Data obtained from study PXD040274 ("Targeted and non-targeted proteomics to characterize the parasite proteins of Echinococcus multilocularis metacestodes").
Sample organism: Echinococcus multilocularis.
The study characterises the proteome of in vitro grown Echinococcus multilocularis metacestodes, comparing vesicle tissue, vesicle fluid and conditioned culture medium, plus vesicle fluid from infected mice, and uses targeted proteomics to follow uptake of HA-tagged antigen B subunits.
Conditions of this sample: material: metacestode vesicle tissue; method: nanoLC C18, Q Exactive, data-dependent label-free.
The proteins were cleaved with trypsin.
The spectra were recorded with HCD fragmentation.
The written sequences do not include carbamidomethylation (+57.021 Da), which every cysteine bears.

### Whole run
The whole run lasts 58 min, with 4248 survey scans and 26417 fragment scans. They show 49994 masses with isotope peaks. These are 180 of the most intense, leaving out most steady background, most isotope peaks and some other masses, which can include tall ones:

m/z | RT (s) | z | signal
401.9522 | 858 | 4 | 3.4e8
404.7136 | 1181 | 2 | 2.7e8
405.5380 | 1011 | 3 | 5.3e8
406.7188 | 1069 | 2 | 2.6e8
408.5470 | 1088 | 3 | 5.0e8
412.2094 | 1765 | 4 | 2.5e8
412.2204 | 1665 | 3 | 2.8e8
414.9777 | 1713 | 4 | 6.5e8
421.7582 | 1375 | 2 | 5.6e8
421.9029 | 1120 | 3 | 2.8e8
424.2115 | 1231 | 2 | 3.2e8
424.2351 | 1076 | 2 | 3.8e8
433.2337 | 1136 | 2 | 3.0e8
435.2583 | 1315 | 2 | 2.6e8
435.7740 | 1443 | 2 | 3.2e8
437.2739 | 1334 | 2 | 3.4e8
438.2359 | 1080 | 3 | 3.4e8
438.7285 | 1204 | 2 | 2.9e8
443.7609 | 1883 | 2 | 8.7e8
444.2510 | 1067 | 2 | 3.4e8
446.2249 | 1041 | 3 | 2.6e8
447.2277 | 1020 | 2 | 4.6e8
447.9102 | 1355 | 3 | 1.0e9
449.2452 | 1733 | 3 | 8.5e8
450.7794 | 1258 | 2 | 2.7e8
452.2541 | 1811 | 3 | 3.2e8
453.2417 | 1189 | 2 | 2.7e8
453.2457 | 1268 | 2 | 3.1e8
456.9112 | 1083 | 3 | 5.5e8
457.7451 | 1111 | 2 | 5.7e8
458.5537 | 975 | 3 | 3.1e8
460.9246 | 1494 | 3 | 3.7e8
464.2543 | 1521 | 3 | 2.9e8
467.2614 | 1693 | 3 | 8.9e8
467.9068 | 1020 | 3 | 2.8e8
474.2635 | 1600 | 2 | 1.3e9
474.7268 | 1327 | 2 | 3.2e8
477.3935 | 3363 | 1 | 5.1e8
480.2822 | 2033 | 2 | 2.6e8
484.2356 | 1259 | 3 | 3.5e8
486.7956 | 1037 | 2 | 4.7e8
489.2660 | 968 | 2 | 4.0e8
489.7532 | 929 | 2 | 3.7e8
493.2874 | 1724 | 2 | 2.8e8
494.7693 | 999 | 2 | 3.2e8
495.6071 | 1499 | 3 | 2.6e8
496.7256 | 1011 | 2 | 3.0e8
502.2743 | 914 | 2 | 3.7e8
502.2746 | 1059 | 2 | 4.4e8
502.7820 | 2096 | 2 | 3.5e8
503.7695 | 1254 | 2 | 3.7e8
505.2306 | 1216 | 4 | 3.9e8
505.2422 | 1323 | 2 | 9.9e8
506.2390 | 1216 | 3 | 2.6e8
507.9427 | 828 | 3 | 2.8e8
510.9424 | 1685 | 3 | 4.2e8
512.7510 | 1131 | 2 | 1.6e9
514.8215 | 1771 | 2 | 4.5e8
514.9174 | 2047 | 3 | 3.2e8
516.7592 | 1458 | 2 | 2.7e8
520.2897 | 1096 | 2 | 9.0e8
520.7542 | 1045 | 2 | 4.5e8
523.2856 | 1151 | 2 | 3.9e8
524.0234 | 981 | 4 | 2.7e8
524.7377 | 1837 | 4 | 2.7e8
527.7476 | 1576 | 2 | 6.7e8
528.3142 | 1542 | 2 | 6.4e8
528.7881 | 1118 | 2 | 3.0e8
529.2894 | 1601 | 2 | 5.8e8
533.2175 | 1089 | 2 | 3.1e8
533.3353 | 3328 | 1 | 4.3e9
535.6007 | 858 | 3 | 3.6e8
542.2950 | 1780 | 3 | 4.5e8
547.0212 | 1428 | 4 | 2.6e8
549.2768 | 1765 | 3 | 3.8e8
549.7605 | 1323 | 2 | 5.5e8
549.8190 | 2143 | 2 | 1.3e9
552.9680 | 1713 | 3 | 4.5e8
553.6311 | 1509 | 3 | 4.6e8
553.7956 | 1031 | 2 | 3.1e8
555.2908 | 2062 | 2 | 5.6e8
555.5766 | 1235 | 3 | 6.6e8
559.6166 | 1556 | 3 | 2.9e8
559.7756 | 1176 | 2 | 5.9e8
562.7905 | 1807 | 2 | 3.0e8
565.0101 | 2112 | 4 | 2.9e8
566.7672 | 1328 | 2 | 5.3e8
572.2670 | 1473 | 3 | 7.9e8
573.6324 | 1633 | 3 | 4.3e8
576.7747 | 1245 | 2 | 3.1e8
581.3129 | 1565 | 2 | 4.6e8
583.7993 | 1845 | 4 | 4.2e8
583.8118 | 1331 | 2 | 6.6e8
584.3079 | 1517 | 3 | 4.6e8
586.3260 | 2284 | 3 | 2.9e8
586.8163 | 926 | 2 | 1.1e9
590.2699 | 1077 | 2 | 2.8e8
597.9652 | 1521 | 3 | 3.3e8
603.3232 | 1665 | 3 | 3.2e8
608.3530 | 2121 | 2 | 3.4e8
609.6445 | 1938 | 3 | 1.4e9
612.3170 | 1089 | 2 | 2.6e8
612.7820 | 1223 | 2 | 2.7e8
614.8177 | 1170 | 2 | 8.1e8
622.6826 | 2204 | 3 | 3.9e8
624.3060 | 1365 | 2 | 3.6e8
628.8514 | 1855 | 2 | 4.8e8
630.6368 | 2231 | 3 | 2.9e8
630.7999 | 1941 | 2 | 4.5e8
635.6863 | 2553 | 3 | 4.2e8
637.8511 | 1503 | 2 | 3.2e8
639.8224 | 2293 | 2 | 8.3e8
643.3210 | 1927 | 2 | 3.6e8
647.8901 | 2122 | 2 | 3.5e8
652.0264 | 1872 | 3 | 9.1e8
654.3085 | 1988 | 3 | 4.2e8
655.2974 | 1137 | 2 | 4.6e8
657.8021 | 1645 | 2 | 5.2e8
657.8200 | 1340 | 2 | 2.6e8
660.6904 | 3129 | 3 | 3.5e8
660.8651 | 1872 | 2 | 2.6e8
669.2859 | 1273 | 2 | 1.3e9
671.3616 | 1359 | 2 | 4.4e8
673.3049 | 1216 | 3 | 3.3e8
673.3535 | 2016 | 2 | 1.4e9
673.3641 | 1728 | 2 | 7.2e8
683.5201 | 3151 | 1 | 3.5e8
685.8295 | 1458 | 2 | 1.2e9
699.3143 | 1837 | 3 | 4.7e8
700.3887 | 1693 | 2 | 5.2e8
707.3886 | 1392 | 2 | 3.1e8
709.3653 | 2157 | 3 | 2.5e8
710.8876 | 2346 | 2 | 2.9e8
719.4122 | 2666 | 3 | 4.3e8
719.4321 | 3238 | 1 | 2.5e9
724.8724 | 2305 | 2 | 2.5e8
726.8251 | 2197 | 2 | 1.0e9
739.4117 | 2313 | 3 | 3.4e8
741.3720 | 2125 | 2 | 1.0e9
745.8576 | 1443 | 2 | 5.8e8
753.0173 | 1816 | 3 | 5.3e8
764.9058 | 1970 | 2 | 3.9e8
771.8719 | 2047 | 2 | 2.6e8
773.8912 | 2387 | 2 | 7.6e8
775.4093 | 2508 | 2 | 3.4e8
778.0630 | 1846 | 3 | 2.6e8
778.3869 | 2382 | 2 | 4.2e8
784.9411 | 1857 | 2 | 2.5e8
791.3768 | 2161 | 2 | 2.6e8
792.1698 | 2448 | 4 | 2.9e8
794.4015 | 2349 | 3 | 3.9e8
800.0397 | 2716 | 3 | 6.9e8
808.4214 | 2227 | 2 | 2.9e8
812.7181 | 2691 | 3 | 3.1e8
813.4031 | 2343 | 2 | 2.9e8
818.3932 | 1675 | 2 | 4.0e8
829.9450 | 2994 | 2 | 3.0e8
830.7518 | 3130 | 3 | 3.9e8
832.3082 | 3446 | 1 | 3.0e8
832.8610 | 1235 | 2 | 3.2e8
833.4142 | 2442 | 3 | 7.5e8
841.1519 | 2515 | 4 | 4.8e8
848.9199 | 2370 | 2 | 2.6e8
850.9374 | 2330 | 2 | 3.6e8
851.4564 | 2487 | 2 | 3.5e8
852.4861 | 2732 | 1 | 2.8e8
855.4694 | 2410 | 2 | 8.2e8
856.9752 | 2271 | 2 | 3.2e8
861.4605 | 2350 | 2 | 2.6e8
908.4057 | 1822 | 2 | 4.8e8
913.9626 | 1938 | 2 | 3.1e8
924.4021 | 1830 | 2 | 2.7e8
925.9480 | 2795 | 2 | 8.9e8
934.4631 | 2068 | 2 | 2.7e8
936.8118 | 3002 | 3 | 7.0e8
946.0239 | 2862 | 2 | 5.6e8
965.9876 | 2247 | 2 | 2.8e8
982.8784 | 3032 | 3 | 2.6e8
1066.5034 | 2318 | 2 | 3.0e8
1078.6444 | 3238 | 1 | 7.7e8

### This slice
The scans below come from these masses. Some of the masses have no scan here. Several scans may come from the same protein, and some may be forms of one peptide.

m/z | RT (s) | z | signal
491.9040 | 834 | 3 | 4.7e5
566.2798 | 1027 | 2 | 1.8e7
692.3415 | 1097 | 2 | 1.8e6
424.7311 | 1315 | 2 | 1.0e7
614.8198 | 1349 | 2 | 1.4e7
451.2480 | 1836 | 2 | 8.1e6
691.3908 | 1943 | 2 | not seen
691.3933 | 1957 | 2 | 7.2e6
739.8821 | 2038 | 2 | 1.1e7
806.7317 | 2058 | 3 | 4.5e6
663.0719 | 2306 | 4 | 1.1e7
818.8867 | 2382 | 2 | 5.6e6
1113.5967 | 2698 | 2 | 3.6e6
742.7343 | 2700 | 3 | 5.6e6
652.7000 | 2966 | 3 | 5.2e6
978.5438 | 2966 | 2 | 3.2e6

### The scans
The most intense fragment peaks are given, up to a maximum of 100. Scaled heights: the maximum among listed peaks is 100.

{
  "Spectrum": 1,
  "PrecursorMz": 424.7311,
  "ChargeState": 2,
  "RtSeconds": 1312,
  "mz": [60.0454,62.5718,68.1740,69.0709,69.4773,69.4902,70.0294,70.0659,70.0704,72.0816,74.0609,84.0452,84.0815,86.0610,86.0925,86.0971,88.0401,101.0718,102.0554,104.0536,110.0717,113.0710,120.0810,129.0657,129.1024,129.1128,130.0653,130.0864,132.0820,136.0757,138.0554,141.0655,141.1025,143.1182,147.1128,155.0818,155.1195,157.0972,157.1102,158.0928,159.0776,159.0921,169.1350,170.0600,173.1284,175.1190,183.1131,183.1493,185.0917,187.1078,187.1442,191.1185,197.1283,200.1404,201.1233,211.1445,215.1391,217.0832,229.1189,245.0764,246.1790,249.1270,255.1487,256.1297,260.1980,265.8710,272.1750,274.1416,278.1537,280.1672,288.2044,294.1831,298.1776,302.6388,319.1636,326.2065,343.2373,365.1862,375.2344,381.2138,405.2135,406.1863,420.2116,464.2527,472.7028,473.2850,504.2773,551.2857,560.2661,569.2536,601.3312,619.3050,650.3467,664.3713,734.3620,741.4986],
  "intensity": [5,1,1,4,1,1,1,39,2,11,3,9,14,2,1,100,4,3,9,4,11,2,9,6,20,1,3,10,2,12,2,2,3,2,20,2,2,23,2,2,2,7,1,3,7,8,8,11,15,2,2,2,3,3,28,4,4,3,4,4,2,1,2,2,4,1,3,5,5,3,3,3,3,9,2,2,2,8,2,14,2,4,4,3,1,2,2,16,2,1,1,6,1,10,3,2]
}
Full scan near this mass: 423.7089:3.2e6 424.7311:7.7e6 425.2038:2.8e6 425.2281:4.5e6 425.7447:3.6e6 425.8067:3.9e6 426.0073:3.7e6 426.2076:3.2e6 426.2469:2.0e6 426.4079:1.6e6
Assignments: 147.1128 -> y1, 278.1537 -> y2, 365.1862 -> y3, 464.2527 -> y4, 551.2857 -> y5, 664.3713 -> y6, 381.2138 -> y7 2+, 185.0917 -> b2, 298.1776 -> b3, 129.1024 -> y1-H2O, 130.0864 -> y1-NH3, 280.1672 -> b3-H2O, 60.0454 -> a1, 157.0972 -> a2, 173.1284 -> int LS-CO, 183.1131 -> int LS-H2O, 183.1493 -> int PL-CO, 187.1078 -> int SV, 201.1233 -> int LS, 211.1445 -> int PL, 256.1297 -> int SVS-H2O, 274.1416 -> int SVS, 70.0659 -> imm. P, 72.0816 -> imm. V, 84.0815 -> imm. K-NH3, 86.0971 -> imm. L/I, 104.0536 -> imm. M
Assignment: SPLSVSMK (prob. 99%)
Source protein: NADH-ubiquinone oxidoreductase 75 kDa subunit, mitochondrial (EmuJ_001075900, A0A068YLU2)

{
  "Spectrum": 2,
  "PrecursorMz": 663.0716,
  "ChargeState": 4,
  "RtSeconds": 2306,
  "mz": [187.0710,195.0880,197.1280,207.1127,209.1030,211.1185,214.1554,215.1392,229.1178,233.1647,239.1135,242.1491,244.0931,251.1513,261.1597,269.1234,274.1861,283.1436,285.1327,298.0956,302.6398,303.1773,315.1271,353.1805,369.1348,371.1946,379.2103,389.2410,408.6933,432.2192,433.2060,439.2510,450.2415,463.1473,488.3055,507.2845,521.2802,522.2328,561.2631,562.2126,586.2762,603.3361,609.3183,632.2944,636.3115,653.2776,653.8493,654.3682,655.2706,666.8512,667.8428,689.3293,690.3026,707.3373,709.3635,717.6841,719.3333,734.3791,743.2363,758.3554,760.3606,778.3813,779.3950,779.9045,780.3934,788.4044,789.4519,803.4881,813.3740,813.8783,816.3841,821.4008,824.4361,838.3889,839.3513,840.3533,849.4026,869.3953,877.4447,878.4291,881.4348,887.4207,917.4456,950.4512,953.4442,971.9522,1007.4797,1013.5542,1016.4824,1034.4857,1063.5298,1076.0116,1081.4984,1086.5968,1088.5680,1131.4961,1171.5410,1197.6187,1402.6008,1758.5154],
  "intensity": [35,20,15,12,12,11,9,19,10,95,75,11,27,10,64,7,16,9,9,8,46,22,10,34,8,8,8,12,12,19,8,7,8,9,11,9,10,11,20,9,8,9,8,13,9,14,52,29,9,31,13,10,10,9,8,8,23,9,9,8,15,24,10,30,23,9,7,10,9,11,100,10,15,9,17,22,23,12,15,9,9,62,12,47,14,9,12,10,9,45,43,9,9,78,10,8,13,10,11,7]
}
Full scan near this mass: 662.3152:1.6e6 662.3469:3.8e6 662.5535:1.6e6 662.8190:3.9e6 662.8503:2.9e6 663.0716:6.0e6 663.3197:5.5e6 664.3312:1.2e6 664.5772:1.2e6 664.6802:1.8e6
Assignments: 303.1773 -> y3, 432.2192 -> y4, 561.2631 -> y5, 632.2944 -> y6, 719.3333 -> y7, 816.3841 -> y8, 408.6933 -> y8 2+, 887.4207 -> y9, 1034.4857 -> y10, 1171.5410 -> y11, 586.2762 -> y11 2+, 1402.6008 -> y13, 758.3554 -> y14 2+, 821.4008 -> y24 3+, 187.0710 -> b2, 244.0931 -> b3, 315.1271 -> b4, 636.3115 -> b7, 707.3373 -> b8, 778.3813 -> b9, 877.4447 -> b10, 881.4348 -> b17 2+, 869.3953 -> y9-H2O, 1016.4824 -> y10-H2O, 813.3740 -> y15-H2O 2+, 813.8783 -> y15-NH3 2+, 689.3293 -> b8-H2O, 760.3606 -> b9-H2O, 242.1491 -> int AAV, 369.1348 -> int ACH, 379.2103 -> int HAAV
Assignment: ADGAALHAAVQQLACHFAPSAEEGAR with an M+1 precursor (prob. 70%) or ADGAALHAAVQQ(deam)LACHFAPSAEEGAR (prob. 15%) or ADGAALHAAVQ(deam)QLACHFAPSAEEGAR (prob. 15%)
Source protein: NADH-ubiquinone oxidoreductase 75 kDa subunit, mitochondrial (EmuJ_001075900, A0A068YLU2)

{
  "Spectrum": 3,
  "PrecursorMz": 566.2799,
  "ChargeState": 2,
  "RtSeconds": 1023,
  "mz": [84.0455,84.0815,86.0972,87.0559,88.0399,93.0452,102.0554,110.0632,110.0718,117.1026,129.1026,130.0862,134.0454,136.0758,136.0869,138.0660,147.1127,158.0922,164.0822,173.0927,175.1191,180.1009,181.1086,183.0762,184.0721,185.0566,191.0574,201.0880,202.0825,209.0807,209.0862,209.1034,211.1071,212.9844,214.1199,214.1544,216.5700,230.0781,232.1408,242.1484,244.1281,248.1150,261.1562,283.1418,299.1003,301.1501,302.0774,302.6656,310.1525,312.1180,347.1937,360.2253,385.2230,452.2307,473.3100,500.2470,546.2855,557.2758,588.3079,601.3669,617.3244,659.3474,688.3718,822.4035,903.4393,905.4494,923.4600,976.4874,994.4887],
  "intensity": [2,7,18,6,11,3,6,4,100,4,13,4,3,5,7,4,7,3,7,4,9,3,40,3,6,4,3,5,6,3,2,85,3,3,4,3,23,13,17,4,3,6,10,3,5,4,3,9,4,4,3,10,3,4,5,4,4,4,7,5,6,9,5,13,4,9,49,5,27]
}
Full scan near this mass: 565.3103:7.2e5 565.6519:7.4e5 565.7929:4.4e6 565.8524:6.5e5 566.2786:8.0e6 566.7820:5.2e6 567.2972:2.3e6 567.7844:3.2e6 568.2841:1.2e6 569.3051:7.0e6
Assignments: 175.1191 -> y1, 232.1408 -> y2, 588.3079 -> y5, 659.3474 -> y6, 822.4035 -> y7, 923.4600 -> y8, 994.4887 -> y9, 209.1034 -> b2, 310.1525 -> b3, 158.0922 -> y1-NH3, 905.4494 -> y8-H2O, 976.4874 -> y9-H2O, 181.1086 -> a2, 557.2758 -> prec-H2O 2+, 173.0927 -> int AT, 84.0455 -> imm. E-H2O, 86.0972 -> imm. L/I, 87.0559 -> imm. N, 102.0554 -> imm. E, 110.0718 -> imm. H, 136.0758 -> imm. Y
Assignment: HATYANLEGR (prob. 99%)
Source protein: NADH-ubiquinone oxidoreductase 75 kDa subunit, mitochondrial (EmuJ_001075900, A0A068YLU2)

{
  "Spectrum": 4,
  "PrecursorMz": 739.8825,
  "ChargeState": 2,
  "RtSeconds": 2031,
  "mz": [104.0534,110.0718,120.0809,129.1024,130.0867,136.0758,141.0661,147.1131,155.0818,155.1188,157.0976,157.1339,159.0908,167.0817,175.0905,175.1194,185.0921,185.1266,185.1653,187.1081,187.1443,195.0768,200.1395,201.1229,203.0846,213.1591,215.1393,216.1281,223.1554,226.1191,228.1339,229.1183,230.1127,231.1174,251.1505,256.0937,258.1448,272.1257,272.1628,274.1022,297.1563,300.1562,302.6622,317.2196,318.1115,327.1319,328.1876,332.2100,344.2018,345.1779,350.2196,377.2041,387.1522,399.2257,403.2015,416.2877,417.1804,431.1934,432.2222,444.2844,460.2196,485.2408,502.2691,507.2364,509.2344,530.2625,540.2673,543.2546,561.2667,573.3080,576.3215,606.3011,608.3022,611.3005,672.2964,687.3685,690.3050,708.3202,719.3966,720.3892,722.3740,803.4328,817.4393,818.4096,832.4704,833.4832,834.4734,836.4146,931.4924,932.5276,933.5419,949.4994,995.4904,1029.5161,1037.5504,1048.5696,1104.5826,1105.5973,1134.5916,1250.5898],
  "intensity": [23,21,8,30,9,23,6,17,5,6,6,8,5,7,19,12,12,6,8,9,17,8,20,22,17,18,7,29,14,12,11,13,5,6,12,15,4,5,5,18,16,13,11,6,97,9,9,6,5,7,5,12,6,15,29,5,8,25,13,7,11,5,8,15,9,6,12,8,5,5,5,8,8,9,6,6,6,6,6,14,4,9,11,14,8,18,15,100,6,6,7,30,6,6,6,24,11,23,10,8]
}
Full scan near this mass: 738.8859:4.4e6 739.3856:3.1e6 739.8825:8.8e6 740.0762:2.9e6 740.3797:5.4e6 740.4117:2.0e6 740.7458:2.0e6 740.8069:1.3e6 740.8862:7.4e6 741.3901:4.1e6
Assignments: 147.1131 -> y1, 377.2041 -> y3, 540.2673 -> y4, 611.3005 -> y5, 836.4146 -> y8, 949.4994 -> y9, 1048.5696 -> y10, 203.0846 -> b2, 318.1115 -> b3, 431.1934 -> b4, 530.2625 -> b5, 129.1024 -> y1-H2O, 130.0867 -> y1-NH3, 258.1448 -> y2-H2O, 818.4096 -> y8-H2O, 931.4924 -> y9-H2O, 175.0905 -> a2, 403.2015 -> a4, 502.2691 -> a5, 226.1191 -> int PGA, 297.1563 -> int PGAA, 300.1562 -> int ADI, 328.1876 -> int DIV, 399.2257 -> int ADIV, 460.2196 -> int PGAAY, 561.2667 -> int PGAAYT, 104.0534 -> imm. M, 136.0758 -> imm. Y
Assignment: MADIVLPGAAYTEK (prob. 99%)
Source protein: NADH-ubiquinone oxidoreductase 75 kDa subunit, mitochondrial (EmuJ_001075900, A0A068YLU2)

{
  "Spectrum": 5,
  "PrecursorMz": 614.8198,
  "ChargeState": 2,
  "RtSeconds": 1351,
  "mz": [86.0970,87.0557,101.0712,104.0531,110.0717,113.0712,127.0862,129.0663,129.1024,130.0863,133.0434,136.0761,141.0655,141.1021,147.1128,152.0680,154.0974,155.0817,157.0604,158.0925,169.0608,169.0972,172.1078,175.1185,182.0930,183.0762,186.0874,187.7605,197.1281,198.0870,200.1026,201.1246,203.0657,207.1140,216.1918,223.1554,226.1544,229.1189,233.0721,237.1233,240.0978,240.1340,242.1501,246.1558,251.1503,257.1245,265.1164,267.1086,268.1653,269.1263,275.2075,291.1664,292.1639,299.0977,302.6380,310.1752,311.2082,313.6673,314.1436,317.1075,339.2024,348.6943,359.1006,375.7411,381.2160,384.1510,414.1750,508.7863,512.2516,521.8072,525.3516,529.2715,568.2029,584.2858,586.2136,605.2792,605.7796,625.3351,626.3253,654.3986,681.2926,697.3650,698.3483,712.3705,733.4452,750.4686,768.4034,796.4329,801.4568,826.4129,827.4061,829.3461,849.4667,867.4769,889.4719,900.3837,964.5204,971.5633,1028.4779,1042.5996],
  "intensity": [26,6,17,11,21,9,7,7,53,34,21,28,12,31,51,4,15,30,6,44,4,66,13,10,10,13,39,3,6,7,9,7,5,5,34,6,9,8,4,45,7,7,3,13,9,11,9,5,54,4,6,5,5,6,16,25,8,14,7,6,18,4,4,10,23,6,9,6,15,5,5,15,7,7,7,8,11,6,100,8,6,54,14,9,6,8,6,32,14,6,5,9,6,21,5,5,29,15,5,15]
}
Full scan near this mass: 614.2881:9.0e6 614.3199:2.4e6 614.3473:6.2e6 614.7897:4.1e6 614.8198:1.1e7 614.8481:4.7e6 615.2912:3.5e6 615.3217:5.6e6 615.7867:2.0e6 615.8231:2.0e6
Assignments: 175.1185 -> y1, 246.1558 -> y2, 529.2715 -> y5, 626.3253 -> y6, 313.6673 -> y6 2+, 697.3650 -> y7, 796.4329 -> y8, 867.4769 -> y9, 964.5204 -> y10, 265.1164 -> b2, 158.0925 -> y1-NH3, 512.2516 -> y5-NH3, 849.4667 -> y9-H2O, 237.1233 -> a2, 242.1501 -> int AVA, 268.1653 -> int PAV, 339.2024 -> int PAVA, 136.0761 -> imm. Y
Assignment: TYPAVAPPGEAR (prob. 99%)
Source protein: NADH-ubiquinone oxidoreductase 75 kDa subunit, mitochondrial (EmuJ_001075900, A0A068YLU2)
Further peaks fit a co-eluting peptide: QASDNSLMAYK [z=2] - 147.1128 -> y1, 200.1026 -> b2, 310.1752 -> y2, 381.2160 -> y3, 625.3351 -> y5, 712.3705 -> y6, 826.4129 -> y7, 1028.4779 -> y9

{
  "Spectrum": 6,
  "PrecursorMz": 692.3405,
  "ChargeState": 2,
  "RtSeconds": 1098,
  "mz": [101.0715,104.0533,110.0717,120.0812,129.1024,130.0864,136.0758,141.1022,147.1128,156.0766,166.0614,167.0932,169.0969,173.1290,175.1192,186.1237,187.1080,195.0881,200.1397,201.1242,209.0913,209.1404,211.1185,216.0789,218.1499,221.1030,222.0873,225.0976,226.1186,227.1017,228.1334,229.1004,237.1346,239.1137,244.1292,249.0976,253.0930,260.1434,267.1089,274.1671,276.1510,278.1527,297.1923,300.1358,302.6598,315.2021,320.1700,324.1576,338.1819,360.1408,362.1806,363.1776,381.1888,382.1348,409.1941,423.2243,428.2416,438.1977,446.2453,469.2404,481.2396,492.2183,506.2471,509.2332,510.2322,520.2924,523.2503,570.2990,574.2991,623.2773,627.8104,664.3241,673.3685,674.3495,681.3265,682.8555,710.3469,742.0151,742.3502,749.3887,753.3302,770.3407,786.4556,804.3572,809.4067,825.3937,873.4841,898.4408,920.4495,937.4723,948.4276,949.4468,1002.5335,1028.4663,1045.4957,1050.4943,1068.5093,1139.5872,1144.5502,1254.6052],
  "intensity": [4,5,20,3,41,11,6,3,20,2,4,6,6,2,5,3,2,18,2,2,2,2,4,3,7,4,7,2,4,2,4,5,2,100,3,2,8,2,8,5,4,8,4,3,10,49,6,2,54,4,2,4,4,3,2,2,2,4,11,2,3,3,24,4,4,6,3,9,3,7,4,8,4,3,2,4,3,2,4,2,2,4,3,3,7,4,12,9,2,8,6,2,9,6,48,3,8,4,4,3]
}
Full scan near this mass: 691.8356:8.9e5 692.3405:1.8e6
Assignments: 276.1510 -> y2, 423.2243 -> y3, 948.4276 -> y8, 1045.4957 -> y9, 523.2503 -> y9 2+, 1144.5502 -> y10, 239.1137 -> b2, 338.1819 -> b3, 1028.4663 -> y9-NH3, 221.1030 -> b2-H2O, 320.1700 -> b3-H2O, 211.1185 -> a2, 324.1576 -> int PPE, 438.1977 -> int PPEN, 509.2332 -> int PPENA, 623.2773 -> int PPENAN, 110.0717 -> imm. H, 120.0812 -> imm. F, 510.2322 -> int PPENA iso1
Assignment: THVPPENANFKE with an M+1 precursor (prob. 55%)
Source protein: NADH-ubiquinone oxidoreductase 75 kDa subunit, mitochondrial (EmuJ_001075900, A0A068YLU2), if the peptide is right

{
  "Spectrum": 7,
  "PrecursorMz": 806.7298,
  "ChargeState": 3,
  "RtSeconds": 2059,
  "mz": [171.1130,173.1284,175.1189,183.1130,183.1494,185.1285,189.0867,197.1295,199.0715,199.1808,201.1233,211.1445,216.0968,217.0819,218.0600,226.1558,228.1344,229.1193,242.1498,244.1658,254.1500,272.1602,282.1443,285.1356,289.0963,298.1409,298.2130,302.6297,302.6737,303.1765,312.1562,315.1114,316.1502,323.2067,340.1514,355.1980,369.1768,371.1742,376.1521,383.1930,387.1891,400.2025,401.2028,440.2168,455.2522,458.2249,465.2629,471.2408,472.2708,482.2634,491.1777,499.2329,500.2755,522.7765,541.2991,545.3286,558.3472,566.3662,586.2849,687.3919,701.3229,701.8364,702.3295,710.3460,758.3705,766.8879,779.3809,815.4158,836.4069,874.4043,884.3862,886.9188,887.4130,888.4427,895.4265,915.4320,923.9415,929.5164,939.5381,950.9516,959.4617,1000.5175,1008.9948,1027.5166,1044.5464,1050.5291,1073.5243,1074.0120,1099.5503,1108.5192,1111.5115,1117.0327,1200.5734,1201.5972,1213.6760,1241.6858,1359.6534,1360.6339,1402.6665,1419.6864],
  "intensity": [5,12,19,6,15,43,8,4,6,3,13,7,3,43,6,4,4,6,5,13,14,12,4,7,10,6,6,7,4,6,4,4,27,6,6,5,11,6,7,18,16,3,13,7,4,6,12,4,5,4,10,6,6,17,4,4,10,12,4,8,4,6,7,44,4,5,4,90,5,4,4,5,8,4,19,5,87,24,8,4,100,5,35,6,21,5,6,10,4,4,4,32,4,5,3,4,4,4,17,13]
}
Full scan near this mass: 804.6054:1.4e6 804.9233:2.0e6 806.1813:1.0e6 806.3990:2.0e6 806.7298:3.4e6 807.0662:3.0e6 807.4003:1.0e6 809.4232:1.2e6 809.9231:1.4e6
Assignments: 175.1189 -> y1, 303.1765 -> y2, 558.3472 -> y4, 687.3919 -> y5, 929.5164 -> y7, 465.2629 -> y7 2+, 1044.5464 -> y8, 522.7765 -> y8 2+, 1419.6864 -> y11, 710.3460 -> y11 2+, 766.8879 -> y12 2+, 815.4158 -> y13 2+, 895.4265 -> y14 2+, 923.9415 -> y15 2+, 959.4617 -> y16 2+, 1008.9948 -> y17 2+, 1073.5243 -> y18 2+, 1117.0327 -> y19 2+, 185.1285 -> b2, 272.1602 -> b3, 401.2028 -> b4, 500.2755 -> b5, 400.2025 -> y6-NH3 2+, 1027.5166 -> y8-NH3, 1402.6665 -> y11-NH3, 701.8364 -> y11-NH3 2+, 758.3705 -> y12-NH3 2+, 886.9188 -> y14-NH3 2+, 915.4320 -> y15-NH3 2+, 950.9516 -> y16-NH3 2+, 1108.5192 -> y19-NH3 2+, 254.1500 -> b3-H2O, 383.1930 -> b4-H2O, 482.2634 -> b5-H2O, 244.1658 -> a3, 171.1130 -> int VA, 173.1284 -> int IS-CO, 183.1130 -> int IS-H2O, 183.1494 -> int PL-CO, 189.0867 -> int SE-CO, 199.0715 -> int SE-H2O, 201.1233 -> int IS, 211.1445 -> int PL, 217.0819 -> int SE, 218.0600 -> int GC, 228.1344 -> int VAG, 229.1193 -> int EV, 289.0963 -> int AGC, 298.1409 -> int SEV-H2O, 315.1114 -> int GCP, 316.1502 -> int SEV, 371.1742 -> int CPL, 376.1521 -> int PYD, 387.1891 -> int SEVA, 491.1777 -> int PYDD, 586.2849 -> int PLPYD, 887.4130 -> y14-NH3 2+ iso1
Assignment: AISEVAGCPLPYDDLEEVRQR with an M+1 precursor (prob. 99%)
Source protein: NADH-ubiquinone oxidoreductase 75 kDa subunit, mitochondrial (EmuJ_001075900, A0A068YLU2)

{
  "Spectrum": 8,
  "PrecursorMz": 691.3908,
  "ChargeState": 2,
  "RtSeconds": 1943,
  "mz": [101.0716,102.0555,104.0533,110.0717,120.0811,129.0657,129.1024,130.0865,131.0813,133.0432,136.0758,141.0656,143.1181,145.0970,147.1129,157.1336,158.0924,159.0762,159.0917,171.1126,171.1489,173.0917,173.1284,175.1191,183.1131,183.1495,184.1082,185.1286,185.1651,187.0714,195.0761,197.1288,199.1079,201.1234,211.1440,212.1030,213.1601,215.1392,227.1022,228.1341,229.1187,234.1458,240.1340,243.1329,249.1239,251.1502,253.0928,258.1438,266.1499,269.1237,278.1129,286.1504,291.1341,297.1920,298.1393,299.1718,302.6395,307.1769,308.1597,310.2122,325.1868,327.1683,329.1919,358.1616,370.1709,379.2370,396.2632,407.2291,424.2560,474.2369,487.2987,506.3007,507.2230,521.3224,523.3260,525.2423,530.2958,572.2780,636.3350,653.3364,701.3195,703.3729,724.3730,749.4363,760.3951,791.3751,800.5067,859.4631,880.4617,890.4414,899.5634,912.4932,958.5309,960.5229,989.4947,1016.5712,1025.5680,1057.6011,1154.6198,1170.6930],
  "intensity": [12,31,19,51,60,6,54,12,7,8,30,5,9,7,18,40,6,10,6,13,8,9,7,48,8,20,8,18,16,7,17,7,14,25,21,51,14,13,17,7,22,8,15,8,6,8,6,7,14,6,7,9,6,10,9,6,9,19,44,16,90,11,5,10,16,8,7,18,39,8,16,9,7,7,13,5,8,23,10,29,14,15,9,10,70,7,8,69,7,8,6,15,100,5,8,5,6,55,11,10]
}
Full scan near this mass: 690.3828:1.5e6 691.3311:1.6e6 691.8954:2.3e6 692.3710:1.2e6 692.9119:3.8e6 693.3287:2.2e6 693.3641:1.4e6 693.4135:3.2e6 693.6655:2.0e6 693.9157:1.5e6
Assignments: 175.1191 -> y1, 487.2987 -> y4, 703.3729 -> y6, 760.3951 -> y7, 859.4631 -> y8, 958.5309 -> y9, 1057.6011 -> y10, 1170.6930 -> y11, 212.1030 -> b2, 325.1868 -> b3, 424.2560 -> b4, 523.3260 -> b5, 158.0924 -> y1-NH3, 286.1504 -> y2-NH3, 195.0761 -> b2-NH3, 307.1769 -> b3-H2O, 308.1597 -> b3-NH3, 407.2291 -> b4-NH3, 506.3007 -> b5-NH3, 184.1082 -> a2, 297.1920 -> a3, 396.2632 -> a4, 157.1336 -> int AL-CO, 183.1495 -> int PL-CO, 185.1286 -> int AL, 185.1651 -> int LV-CO, 211.1440 -> int PL, 213.1601 -> int LV, 310.2122 -> int PLV, 101.0716 -> imm. Q, 102.0555 -> imm. E
Assignment: NPLVVVGSEALQR (prob. 99%)
Source protein: NADH-ubiquinone oxidoreductase 75 kDa subunit, mitochondrial (EmuJ_001075900, A0A068YLU2)

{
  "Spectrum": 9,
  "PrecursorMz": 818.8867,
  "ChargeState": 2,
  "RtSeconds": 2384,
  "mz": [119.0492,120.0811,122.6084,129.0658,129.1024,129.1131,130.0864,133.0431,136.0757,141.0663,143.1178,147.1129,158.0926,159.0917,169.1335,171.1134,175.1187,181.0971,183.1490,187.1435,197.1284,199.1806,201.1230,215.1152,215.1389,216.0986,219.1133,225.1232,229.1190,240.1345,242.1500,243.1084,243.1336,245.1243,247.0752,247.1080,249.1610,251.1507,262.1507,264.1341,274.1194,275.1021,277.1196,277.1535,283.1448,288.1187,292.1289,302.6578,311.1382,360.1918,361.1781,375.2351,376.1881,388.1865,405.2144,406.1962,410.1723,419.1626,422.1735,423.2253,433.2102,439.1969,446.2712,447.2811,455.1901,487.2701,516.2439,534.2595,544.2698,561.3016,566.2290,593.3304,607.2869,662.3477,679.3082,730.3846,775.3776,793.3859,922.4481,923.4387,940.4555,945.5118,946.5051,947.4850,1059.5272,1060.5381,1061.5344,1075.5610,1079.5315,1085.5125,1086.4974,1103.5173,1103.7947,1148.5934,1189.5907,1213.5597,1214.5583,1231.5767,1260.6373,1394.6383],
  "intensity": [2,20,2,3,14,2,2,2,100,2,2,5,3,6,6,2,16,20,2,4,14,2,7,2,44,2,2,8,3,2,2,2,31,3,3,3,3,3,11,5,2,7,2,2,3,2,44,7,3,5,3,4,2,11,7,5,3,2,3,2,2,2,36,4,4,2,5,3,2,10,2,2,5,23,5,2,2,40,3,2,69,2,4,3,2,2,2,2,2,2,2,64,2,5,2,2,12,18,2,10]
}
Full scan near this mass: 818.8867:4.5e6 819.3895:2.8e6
Assignments: 175.1187 -> y1, 262.1507 -> y2, 375.2351 -> y3, 446.2712 -> y4, 561.3016 -> y5, 662.3477 -> y6, 793.3859 -> y7, 940.4555 -> y8, 1103.5173 -> y9, 1231.5767 -> y10, 1394.6383 -> y11, 243.1336 -> b2, 406.1962 -> b3, 534.2595 -> b4, 158.0926 -> y1-NH3, 245.1243 -> y2-NH3, 544.2698 -> y5-NH3, 775.3776 -> y7-H2O, 922.4481 -> y8-H2O, 1085.5125 -> y9-H2O, 1086.4974 -> y9-NH3, 1213.5597 -> y10-H2O, 1214.5583 -> y10-NH3, 607.2869 -> y10-H2O 2+, 225.1232 -> b2-H2O, 388.1865 -> b3-H2O, 516.2439 -> b4-H2O, 679.3082 -> b5-H2O, 215.1389 -> a2, 201.1230 -> int IS, 249.1610 -> int LY-CO, 264.1341 -> int YQ-CO, 277.1535 -> int LY, 283.1448 -> int YF-CO, 288.1187 -> int TDA, 292.1289 -> int YQ, 311.1382 -> int YF, 405.2144 -> int LYQ, 439.1969 -> int QYF, 455.1901 -> int YQY, 120.0811 -> imm. F, 129.1131 -> imm. R, 136.0757 -> imm. Y
Assignment: ELYQYFMTDAISR (prob. 99%)
Source protein: NADH-ubiquinone oxidoreductase 75 kDa subunit, mitochondrial (EmuJ_001075900, A0A068YLU2)

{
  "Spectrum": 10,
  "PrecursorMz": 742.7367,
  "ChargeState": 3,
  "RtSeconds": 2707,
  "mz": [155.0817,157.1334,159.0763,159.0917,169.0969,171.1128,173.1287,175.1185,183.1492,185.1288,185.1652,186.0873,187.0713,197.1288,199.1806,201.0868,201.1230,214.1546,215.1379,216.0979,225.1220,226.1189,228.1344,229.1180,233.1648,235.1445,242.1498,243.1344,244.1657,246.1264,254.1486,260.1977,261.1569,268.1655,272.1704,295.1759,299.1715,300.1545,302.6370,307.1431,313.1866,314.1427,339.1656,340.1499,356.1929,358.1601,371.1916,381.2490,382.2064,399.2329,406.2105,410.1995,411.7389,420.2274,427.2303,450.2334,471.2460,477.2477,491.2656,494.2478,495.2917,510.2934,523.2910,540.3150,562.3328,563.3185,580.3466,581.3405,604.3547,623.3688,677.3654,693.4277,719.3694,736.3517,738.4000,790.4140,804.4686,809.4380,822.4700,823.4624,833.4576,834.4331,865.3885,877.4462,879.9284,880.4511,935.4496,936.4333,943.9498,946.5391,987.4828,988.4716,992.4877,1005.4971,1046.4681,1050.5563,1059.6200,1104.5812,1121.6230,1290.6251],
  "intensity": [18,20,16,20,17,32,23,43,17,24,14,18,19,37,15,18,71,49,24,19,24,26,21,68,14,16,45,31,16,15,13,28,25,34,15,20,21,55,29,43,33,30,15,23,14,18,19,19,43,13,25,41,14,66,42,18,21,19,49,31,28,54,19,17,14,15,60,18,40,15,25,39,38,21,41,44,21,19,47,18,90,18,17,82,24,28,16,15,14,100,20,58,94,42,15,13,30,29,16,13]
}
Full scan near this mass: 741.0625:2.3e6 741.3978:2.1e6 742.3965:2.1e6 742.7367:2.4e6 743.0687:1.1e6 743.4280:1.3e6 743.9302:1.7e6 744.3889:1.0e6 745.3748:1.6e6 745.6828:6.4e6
Assignments: 260.1977 -> y2, 420.2274 -> y3, 491.2656 -> y4, 604.3547 -> y5, 719.3694 -> y6, 790.4140 -> y7, 877.4462 -> y8, 1005.4971 -> y9, 1104.5812 -> y10, 1290.6251 -> y12, 242.1498 -> b2, 313.1866 -> b3, 580.3466 -> b6, 693.4277 -> b7, 822.4700 -> b8, 1121.6230 -> b11, 987.4828 -> y9-H2O, 988.4716 -> y9-NH3, 494.2478 -> y9-H2O 2+, 225.1220 -> b2-NH3, 295.1759 -> b3-H2O, 450.2334 -> b5-NH3, 562.3328 -> b6-H2O, 563.3185 -> b6-NH3, 804.4686 -> b8-H2O, 214.1546 -> a2, 226.1189 -> int APG, 268.1655 -> int PGL, 299.1715 -> int AVQ, 300.1545 -> int IDA, 340.1499 -> int EID-H2O, 358.1601 -> int EID, 371.1916 -> int ADLA, 381.2490 -> int PGLL, 471.2460 -> int LEID, 510.2934 -> int PGLLE
Assignment: QIAPGLLEIDAVQSADLACLK with an M+1 precursor (prob. 99%)
Source protein: NADH-ubiquinone oxidoreductase 75 kDa subunit, mitochondrial (EmuJ_001075900, A0A068YLU2)

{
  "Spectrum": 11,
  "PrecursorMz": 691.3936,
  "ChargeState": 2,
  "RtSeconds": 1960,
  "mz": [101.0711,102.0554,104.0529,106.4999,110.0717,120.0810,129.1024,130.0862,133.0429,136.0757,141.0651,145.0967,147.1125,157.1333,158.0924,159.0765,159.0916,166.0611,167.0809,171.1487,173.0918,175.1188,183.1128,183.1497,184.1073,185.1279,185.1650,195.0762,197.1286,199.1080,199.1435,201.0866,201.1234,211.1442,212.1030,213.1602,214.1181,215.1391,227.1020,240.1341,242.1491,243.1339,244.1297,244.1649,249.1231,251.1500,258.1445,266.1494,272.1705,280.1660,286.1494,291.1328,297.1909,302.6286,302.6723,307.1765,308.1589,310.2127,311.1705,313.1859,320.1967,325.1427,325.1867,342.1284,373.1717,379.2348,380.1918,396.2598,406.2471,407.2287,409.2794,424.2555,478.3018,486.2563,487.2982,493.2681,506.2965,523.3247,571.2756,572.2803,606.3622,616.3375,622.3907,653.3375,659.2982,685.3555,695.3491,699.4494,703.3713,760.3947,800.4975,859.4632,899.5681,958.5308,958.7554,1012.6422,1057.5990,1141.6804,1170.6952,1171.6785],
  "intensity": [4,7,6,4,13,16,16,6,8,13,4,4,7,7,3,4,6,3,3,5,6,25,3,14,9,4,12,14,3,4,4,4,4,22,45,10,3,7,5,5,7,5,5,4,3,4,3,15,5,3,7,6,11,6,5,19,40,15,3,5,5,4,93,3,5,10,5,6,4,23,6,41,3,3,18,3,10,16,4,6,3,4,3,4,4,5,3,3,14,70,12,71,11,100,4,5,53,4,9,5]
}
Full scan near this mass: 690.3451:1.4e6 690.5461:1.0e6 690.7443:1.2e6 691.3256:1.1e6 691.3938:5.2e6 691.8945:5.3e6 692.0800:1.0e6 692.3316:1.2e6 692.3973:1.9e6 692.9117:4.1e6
The same precursor as scan 8 and at about the same time. Recurring here: scan 8's b5, y1, y4, y6, y7, y8, y9 and y10.
Assignments: 175.1188 -> y1, 487.2982 -> y4, 616.3375 -> y5, 703.3713 -> y6, 760.3947 -> y7, 859.4632 -> y8, 958.5308 -> y9, 1057.5990 -> y10, 212.1030 -> b2, 325.1867 -> b3, 424.2555 -> b4, 523.3247 -> b5, 622.3907 -> b6, 158.0924 -> y1-NH3, 286.1494 -> y2-NH3, 685.3555 -> y6-H2O, 195.0762 -> b2-NH3, 307.1765 -> b3-H2O, 308.1589 -> b3-NH3, 406.2471 -> b4-H2O, 407.2287 -> b4-NH3, 506.2965 -> b5-NH3, 184.1073 -> a2, 297.1909 -> a3, 396.2598 -> a4, 157.1333 -> int AL-CO, 171.1487 -> int VV-CO, 173.0918 -> int EA-CO, 183.1497 -> int PL-CO, 185.1279 -> int AL, 185.1650 -> int LV-CO, 199.1435 -> int VV, 201.0866 -> int EA, 211.1442 -> int PL, 213.1602 -> int LV, 242.1491 -> int LQ, 244.1297 -> int VGS, 310.2127 -> int PLV, 313.1859 -> int ALQ, 373.1717 -> int VGSE, 409.2794 -> int PLVV, 101.0711 -> imm. Q, 102.0554 -> imm. E
Assignment: NPLVVVGSEALQR (prob. 99%)
Source protein: NADH-ubiquinone oxidoreductase 75 kDa subunit, mitochondrial (EmuJ_001075900, A0A068YLU2)

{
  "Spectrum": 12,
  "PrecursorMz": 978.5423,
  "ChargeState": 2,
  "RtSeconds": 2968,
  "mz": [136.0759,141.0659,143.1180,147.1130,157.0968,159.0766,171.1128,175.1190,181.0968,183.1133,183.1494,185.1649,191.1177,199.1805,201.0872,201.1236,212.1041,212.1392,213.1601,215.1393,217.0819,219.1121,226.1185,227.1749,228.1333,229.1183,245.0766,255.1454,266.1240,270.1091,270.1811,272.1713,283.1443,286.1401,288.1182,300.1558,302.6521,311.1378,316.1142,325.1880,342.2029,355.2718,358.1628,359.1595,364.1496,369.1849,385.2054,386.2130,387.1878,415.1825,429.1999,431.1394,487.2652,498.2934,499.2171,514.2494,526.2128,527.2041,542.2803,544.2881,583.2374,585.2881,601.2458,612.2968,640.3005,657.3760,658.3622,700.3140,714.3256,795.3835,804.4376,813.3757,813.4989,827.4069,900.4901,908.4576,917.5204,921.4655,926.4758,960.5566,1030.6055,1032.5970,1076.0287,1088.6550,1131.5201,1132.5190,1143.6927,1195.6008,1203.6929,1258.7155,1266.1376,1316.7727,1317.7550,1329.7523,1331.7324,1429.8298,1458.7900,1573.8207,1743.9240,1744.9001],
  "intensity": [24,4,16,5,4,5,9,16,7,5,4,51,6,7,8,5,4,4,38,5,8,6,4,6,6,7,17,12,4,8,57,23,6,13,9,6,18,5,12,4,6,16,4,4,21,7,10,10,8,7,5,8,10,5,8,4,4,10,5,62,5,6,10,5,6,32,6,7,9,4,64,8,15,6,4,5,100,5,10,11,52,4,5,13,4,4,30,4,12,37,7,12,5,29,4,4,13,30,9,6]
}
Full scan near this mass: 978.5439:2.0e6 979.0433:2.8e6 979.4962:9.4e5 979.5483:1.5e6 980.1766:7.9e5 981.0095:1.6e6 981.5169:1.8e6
Assignments: 175.1190 -> y1, 272.1713 -> y2, 386.2130 -> y3, 487.2652 -> y4, 544.2881 -> y5, 804.4376 -> y7, 917.5204 -> y8, 1030.6055 -> y9, 1143.6927 -> y10, 1258.7155 -> y11, 1329.7523 -> y12, 1458.7900 -> y13, 1573.8207 -> y14, 1743.9240 -> y16, 213.1601 -> b2, 270.1811 -> b3, 498.2934 -> b5, 926.4758 -> b9, 255.1454 -> y2-NH3, 369.1849 -> y3-NH3, 900.4901 -> y8-NH3, 795.3835 -> b8-H2O, 185.1649 -> a2, 141.0659 -> int GT-H2O, 143.1180 -> int GI-CO, 157.0968 -> int VG, 159.0766 -> int GT, 171.1128 -> int GI, 199.1805 -> int LI-CO, 201.0872 -> int EA, 201.1236 -> int ID-CO, 212.1041 -> int NP, 217.0819 -> int DE-CO, 227.1749 -> int LI, 229.1183 -> int ID, 245.0766 -> int DE, 286.1401 -> int GID, 300.1558 -> int ADL, 316.1142 -> int DEA, 342.2029 -> int DLI, 358.1628 -> int IDE, 385.2054 -> int VGID, 415.1825 -> int GIDE, 429.1999 -> int IDEA, 431.1394 -> int DEAD
Assignment: IVGIDEADLILFIGTNPR (prob. 99%)
Source protein: NADH-ubiquinone oxidoreductase 75 kDa subunit, mitochondrial (EmuJ_001075900, A0A068YLU2)

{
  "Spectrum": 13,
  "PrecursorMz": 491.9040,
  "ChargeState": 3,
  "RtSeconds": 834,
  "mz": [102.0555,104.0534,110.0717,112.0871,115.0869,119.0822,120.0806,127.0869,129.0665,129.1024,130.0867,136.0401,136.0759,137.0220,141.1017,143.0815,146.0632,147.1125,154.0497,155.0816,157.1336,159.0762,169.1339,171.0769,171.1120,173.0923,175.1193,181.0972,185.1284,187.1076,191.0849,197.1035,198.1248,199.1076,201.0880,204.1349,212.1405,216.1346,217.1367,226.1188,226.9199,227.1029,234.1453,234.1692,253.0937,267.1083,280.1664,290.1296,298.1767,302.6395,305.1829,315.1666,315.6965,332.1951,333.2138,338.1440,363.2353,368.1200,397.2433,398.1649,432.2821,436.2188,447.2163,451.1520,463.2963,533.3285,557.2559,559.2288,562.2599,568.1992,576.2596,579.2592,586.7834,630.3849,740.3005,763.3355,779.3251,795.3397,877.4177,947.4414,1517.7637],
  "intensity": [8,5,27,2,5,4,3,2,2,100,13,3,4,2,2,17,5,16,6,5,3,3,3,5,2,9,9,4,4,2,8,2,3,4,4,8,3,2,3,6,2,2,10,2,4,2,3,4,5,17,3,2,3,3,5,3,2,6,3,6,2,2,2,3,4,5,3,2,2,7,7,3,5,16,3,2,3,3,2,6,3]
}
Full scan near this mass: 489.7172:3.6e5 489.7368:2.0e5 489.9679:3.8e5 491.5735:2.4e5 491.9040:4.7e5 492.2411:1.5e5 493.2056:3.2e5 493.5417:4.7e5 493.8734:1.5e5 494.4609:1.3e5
Assignments: 147.1125 -> y1, 204.1349 -> y2, 332.1951 -> y3, 447.2163 -> y4, 576.2596 -> y5, 947.4414 -> y9, 586.7834 -> y11 2+, 129.1024 -> y1-H2O, 130.0867 -> y1-NH3, 187.1076 -> y2-NH3, 315.1666 -> y3-NH3, 559.2288 -> y5-NH3, 146.0632 -> a1, 102.0555 -> imm. E, 104.0534 -> imm. M
Assignment: (ac)-MKPQGDAKEDQGK (prob. 98%)
Source protein: Heterolocus tagous nuclear ribonucleoprotein A1 (EmuJ_000807100, A0A068Y6U5)

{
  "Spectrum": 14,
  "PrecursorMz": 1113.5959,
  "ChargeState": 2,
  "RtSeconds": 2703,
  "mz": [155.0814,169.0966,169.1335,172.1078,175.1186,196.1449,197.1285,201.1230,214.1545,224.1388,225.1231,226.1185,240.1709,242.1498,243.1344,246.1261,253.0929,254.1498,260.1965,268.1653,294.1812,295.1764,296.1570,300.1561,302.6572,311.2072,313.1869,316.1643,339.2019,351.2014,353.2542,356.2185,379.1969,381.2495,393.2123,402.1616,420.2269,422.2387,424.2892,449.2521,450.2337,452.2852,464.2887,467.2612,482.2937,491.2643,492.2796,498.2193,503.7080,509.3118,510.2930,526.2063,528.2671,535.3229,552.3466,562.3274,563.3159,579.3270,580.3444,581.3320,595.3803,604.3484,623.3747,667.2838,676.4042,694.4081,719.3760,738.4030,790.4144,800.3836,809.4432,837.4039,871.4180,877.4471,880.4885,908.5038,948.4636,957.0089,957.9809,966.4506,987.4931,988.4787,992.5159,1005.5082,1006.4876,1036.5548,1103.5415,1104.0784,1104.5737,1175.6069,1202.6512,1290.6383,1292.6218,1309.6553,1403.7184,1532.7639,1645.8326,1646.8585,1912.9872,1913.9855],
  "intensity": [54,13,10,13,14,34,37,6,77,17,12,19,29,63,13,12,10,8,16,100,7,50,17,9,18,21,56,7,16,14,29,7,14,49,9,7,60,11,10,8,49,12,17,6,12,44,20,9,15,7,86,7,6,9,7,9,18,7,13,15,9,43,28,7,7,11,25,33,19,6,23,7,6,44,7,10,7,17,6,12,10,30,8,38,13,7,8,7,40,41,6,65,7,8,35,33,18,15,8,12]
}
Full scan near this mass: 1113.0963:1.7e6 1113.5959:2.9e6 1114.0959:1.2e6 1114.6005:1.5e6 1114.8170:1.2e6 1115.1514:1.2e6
Assignments: 260.1965 -> y2, 420.2269 -> y3, 491.2643 -> y4, 604.3484 -> y5, 719.3760 -> y6, 790.4144 -> y7, 877.4471 -> y8, 1005.5082 -> y9, 1104.5737 -> y10, 1175.6069 -> y11, 1290.6383 -> y12, 1403.7184 -> y13, 1532.7639 -> y14, 1645.8326 -> y15, 1912.9872 -> y18, 957.0089 -> y18 2+, 992.5159 -> y19 2+, 242.1498 -> b2, 313.1869 -> b3, 467.2612 -> b5, 580.3444 -> b6, 987.4931 -> y9-H2O, 988.4787 -> y9-NH3, 224.1388 -> b2-H2O, 225.1231 -> b2-NH3, 295.1764 -> b3-H2O, 296.1570 -> b3-NH3, 393.2123 -> b4-NH3, 449.2521 -> b5-H2O, 450.2337 -> b5-NH3, 563.3159 -> b6-NH3, 676.4042 -> b7-NH3, 214.1545 -> a2, 552.3466 -> a6, 155.0814 -> int PG, 169.0966 -> int AP, 226.1185 -> int APG, 243.1344 -> int LE, 268.1653 -> int PGL, 300.1561 -> int IDA, 339.2019 -> int IAPG, 356.2185 -> int LLE, 381.2495 -> int PGLL, 402.1616 -> int QSAD, 510.2930 -> int PGLLE, 623.3747 -> int PGLLEI, 1913.9855 -> y18 iso1
Assignment: QIAPGLLEIDAVQSADLACLK with an M+1 precursor (prob. 99%)
Source protein: NADH-ubiquinone oxidoreductase 75 kDa subunit, mitochondrial (EmuJ_001075900, A0A068YLU2)

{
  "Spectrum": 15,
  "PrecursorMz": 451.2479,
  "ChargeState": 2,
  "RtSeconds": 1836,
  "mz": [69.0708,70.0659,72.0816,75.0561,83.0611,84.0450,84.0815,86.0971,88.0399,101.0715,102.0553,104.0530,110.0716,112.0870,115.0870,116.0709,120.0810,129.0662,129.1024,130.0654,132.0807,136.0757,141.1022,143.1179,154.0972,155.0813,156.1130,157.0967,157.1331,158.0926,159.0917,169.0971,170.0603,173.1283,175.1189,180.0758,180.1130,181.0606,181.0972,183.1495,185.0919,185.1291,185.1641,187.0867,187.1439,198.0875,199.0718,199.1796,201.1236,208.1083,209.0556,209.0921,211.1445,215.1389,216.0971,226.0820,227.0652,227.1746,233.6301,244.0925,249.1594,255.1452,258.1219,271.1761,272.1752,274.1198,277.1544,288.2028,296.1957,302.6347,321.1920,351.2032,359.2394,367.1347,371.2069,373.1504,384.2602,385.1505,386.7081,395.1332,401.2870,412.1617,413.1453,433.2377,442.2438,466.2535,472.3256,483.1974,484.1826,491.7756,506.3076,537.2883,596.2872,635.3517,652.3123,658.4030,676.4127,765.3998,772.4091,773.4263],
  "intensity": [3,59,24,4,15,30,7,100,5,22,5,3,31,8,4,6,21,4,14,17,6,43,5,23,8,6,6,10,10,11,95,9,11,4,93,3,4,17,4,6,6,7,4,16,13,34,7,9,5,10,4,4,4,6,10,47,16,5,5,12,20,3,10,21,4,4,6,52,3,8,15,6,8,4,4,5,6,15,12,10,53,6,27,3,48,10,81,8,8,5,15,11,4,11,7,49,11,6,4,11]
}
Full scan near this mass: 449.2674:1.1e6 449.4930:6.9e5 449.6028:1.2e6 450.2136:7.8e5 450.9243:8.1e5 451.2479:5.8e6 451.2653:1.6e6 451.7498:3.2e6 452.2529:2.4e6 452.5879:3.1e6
Assignments: 175.1189 -> y1, 288.2028 -> y2, 401.2870 -> y3, 472.3256 -> y4, 658.4030 -> y5, 773.4263 -> y6, 244.0925 -> b2, 158.0926 -> y1-NH3, 271.1761 -> y2-NH3, 384.2602 -> y3-NH3, 321.1920 -> y5-NH3 2+, 226.0820 -> b2-H2O, 227.0652 -> b2-NH3, 412.1617 -> b3-H2O, 413.1453 -> b3-NH3, 483.1974 -> b4-H2O, 484.1826 -> b4-NH3, 596.2872 -> b5-H2O, 101.0715 -> a1, 216.0971 -> a2, 442.2438 -> prec-H2O 2+, 157.1331 -> int AI-CO, 185.1291 -> int AI, 199.1796 -> int IL-CO, 227.1746 -> int IL, 258.1219 -> int WA, 371.2069 -> int WAI, 373.1504 -> int DWA, 84.0450 -> imm. Q-NH3, 86.0971 -> imm. L/I, 88.0399 -> imm. D, 112.0870 -> imm. R-NH3, 159.0917 -> imm. W
Assignment: QDWAILR (prob. 99%)
Source protein: NADH-ubiquinone oxidoreductase 75 kDa subunit, mitochondrial (EmuJ_001075900, A0A068YLU2)

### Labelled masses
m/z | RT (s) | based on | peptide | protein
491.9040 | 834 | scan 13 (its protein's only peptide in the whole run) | (ac)-MKPQGDAKEDQGK | Heterolocus tagous nuclear ribonucleoprotein A1 (A0A068Y6U5) (rests on one peptide)
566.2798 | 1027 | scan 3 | HATYANLEGR | NADH-ubiquinone oxidoreductase 75 kDa subunit, mitochondrial (A0A068YLU2)
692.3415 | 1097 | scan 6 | THVPPENANFKE with an M+1 precursor (uncertain) | NADH-ubiquinone oxidoreductase 75 kDa subunit, mitochondrial (A0A068YLU2), if the peptide is right
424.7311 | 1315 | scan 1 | SPLSVSMK | NADH-ubiquinone oxidoreductase 75 kDa subunit, mitochondrial (A0A068YLU2)
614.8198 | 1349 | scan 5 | TYPAVAPPGEAR | NADH-ubiquinone oxidoreductase 75 kDa subunit, mitochondrial (A0A068YLU2)
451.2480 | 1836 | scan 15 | QDWAILR | NADH-ubiquinone oxidoreductase 75 kDa subunit, mitochondrial (A0A068YLU2)
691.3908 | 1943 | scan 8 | NPLVVVGSEALQR | NADH-ubiquinone oxidoreductase 75 kDa subunit, mitochondrial (A0A068YLU2)
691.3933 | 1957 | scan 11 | NPLVVVGSEALQR | NADH-ubiquinone oxidoreductase 75 kDa subunit, mitochondrial (A0A068YLU2)
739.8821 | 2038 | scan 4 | MADIVLPGAAYTEK | NADH-ubiquinone oxidoreductase 75 kDa subunit, mitochondrial (A0A068YLU2)
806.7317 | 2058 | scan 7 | AISEVAGCPLPYDDLEEVRQR with an M+1 precursor | NADH-ubiquinone oxidoreductase 75 kDa subunit, mitochondrial (A0A068YLU2)
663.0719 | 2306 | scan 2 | ADGAALHAAVQQLACHFAPSAEEGAR with an M+1 precursor (uncertain) | NADH-ubiquinone oxidoreductase 75 kDa subunit, mitochondrial (A0A068YLU2)
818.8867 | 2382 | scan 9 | ELYQYFMTDAISR | NADH-ubiquinone oxidoreductase 75 kDa subunit, mitochondrial (A0A068YLU2)
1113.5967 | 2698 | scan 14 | QIAPGLLEIDAVQSADLACLK with an M+1 precursor | NADH-ubiquinone oxidoreductase 75 kDa subunit, mitochondrial (A0A068YLU2)
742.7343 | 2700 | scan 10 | QIAPGLLEIDAVQSADLACLK with an M+1 precursor | NADH-ubiquinone oxidoreductase 75 kDa subunit, mitochondrial (A0A068YLU2)
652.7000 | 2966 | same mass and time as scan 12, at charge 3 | IVGIDEADLILFIGTNPR | NADH-ubiquinone oxidoreductase 75 kDa subunit, mitochondrial (A0A068YLU2)
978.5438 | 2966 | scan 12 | IVGIDEADLILFIGTNPR | NADH-ubiquinone oxidoreductase 75 kDa subunit, mitochondrial (A0A068YLU2)

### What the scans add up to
- Scans 1, 2, 3, 4, 5, 7, 8, 9, 10, 11, 12, 14 and 15: 11 peptides of NADH-ubiquinone oxidoreductase 75 kDa subunit, mitochondrial (EmuJ_001075900, A0A068YLU2). These scans cover residues 425-442, 505-543, 611-634, 638-677, 680-700 and 721-741 of its 766 residues. Scan 6 may belong here too.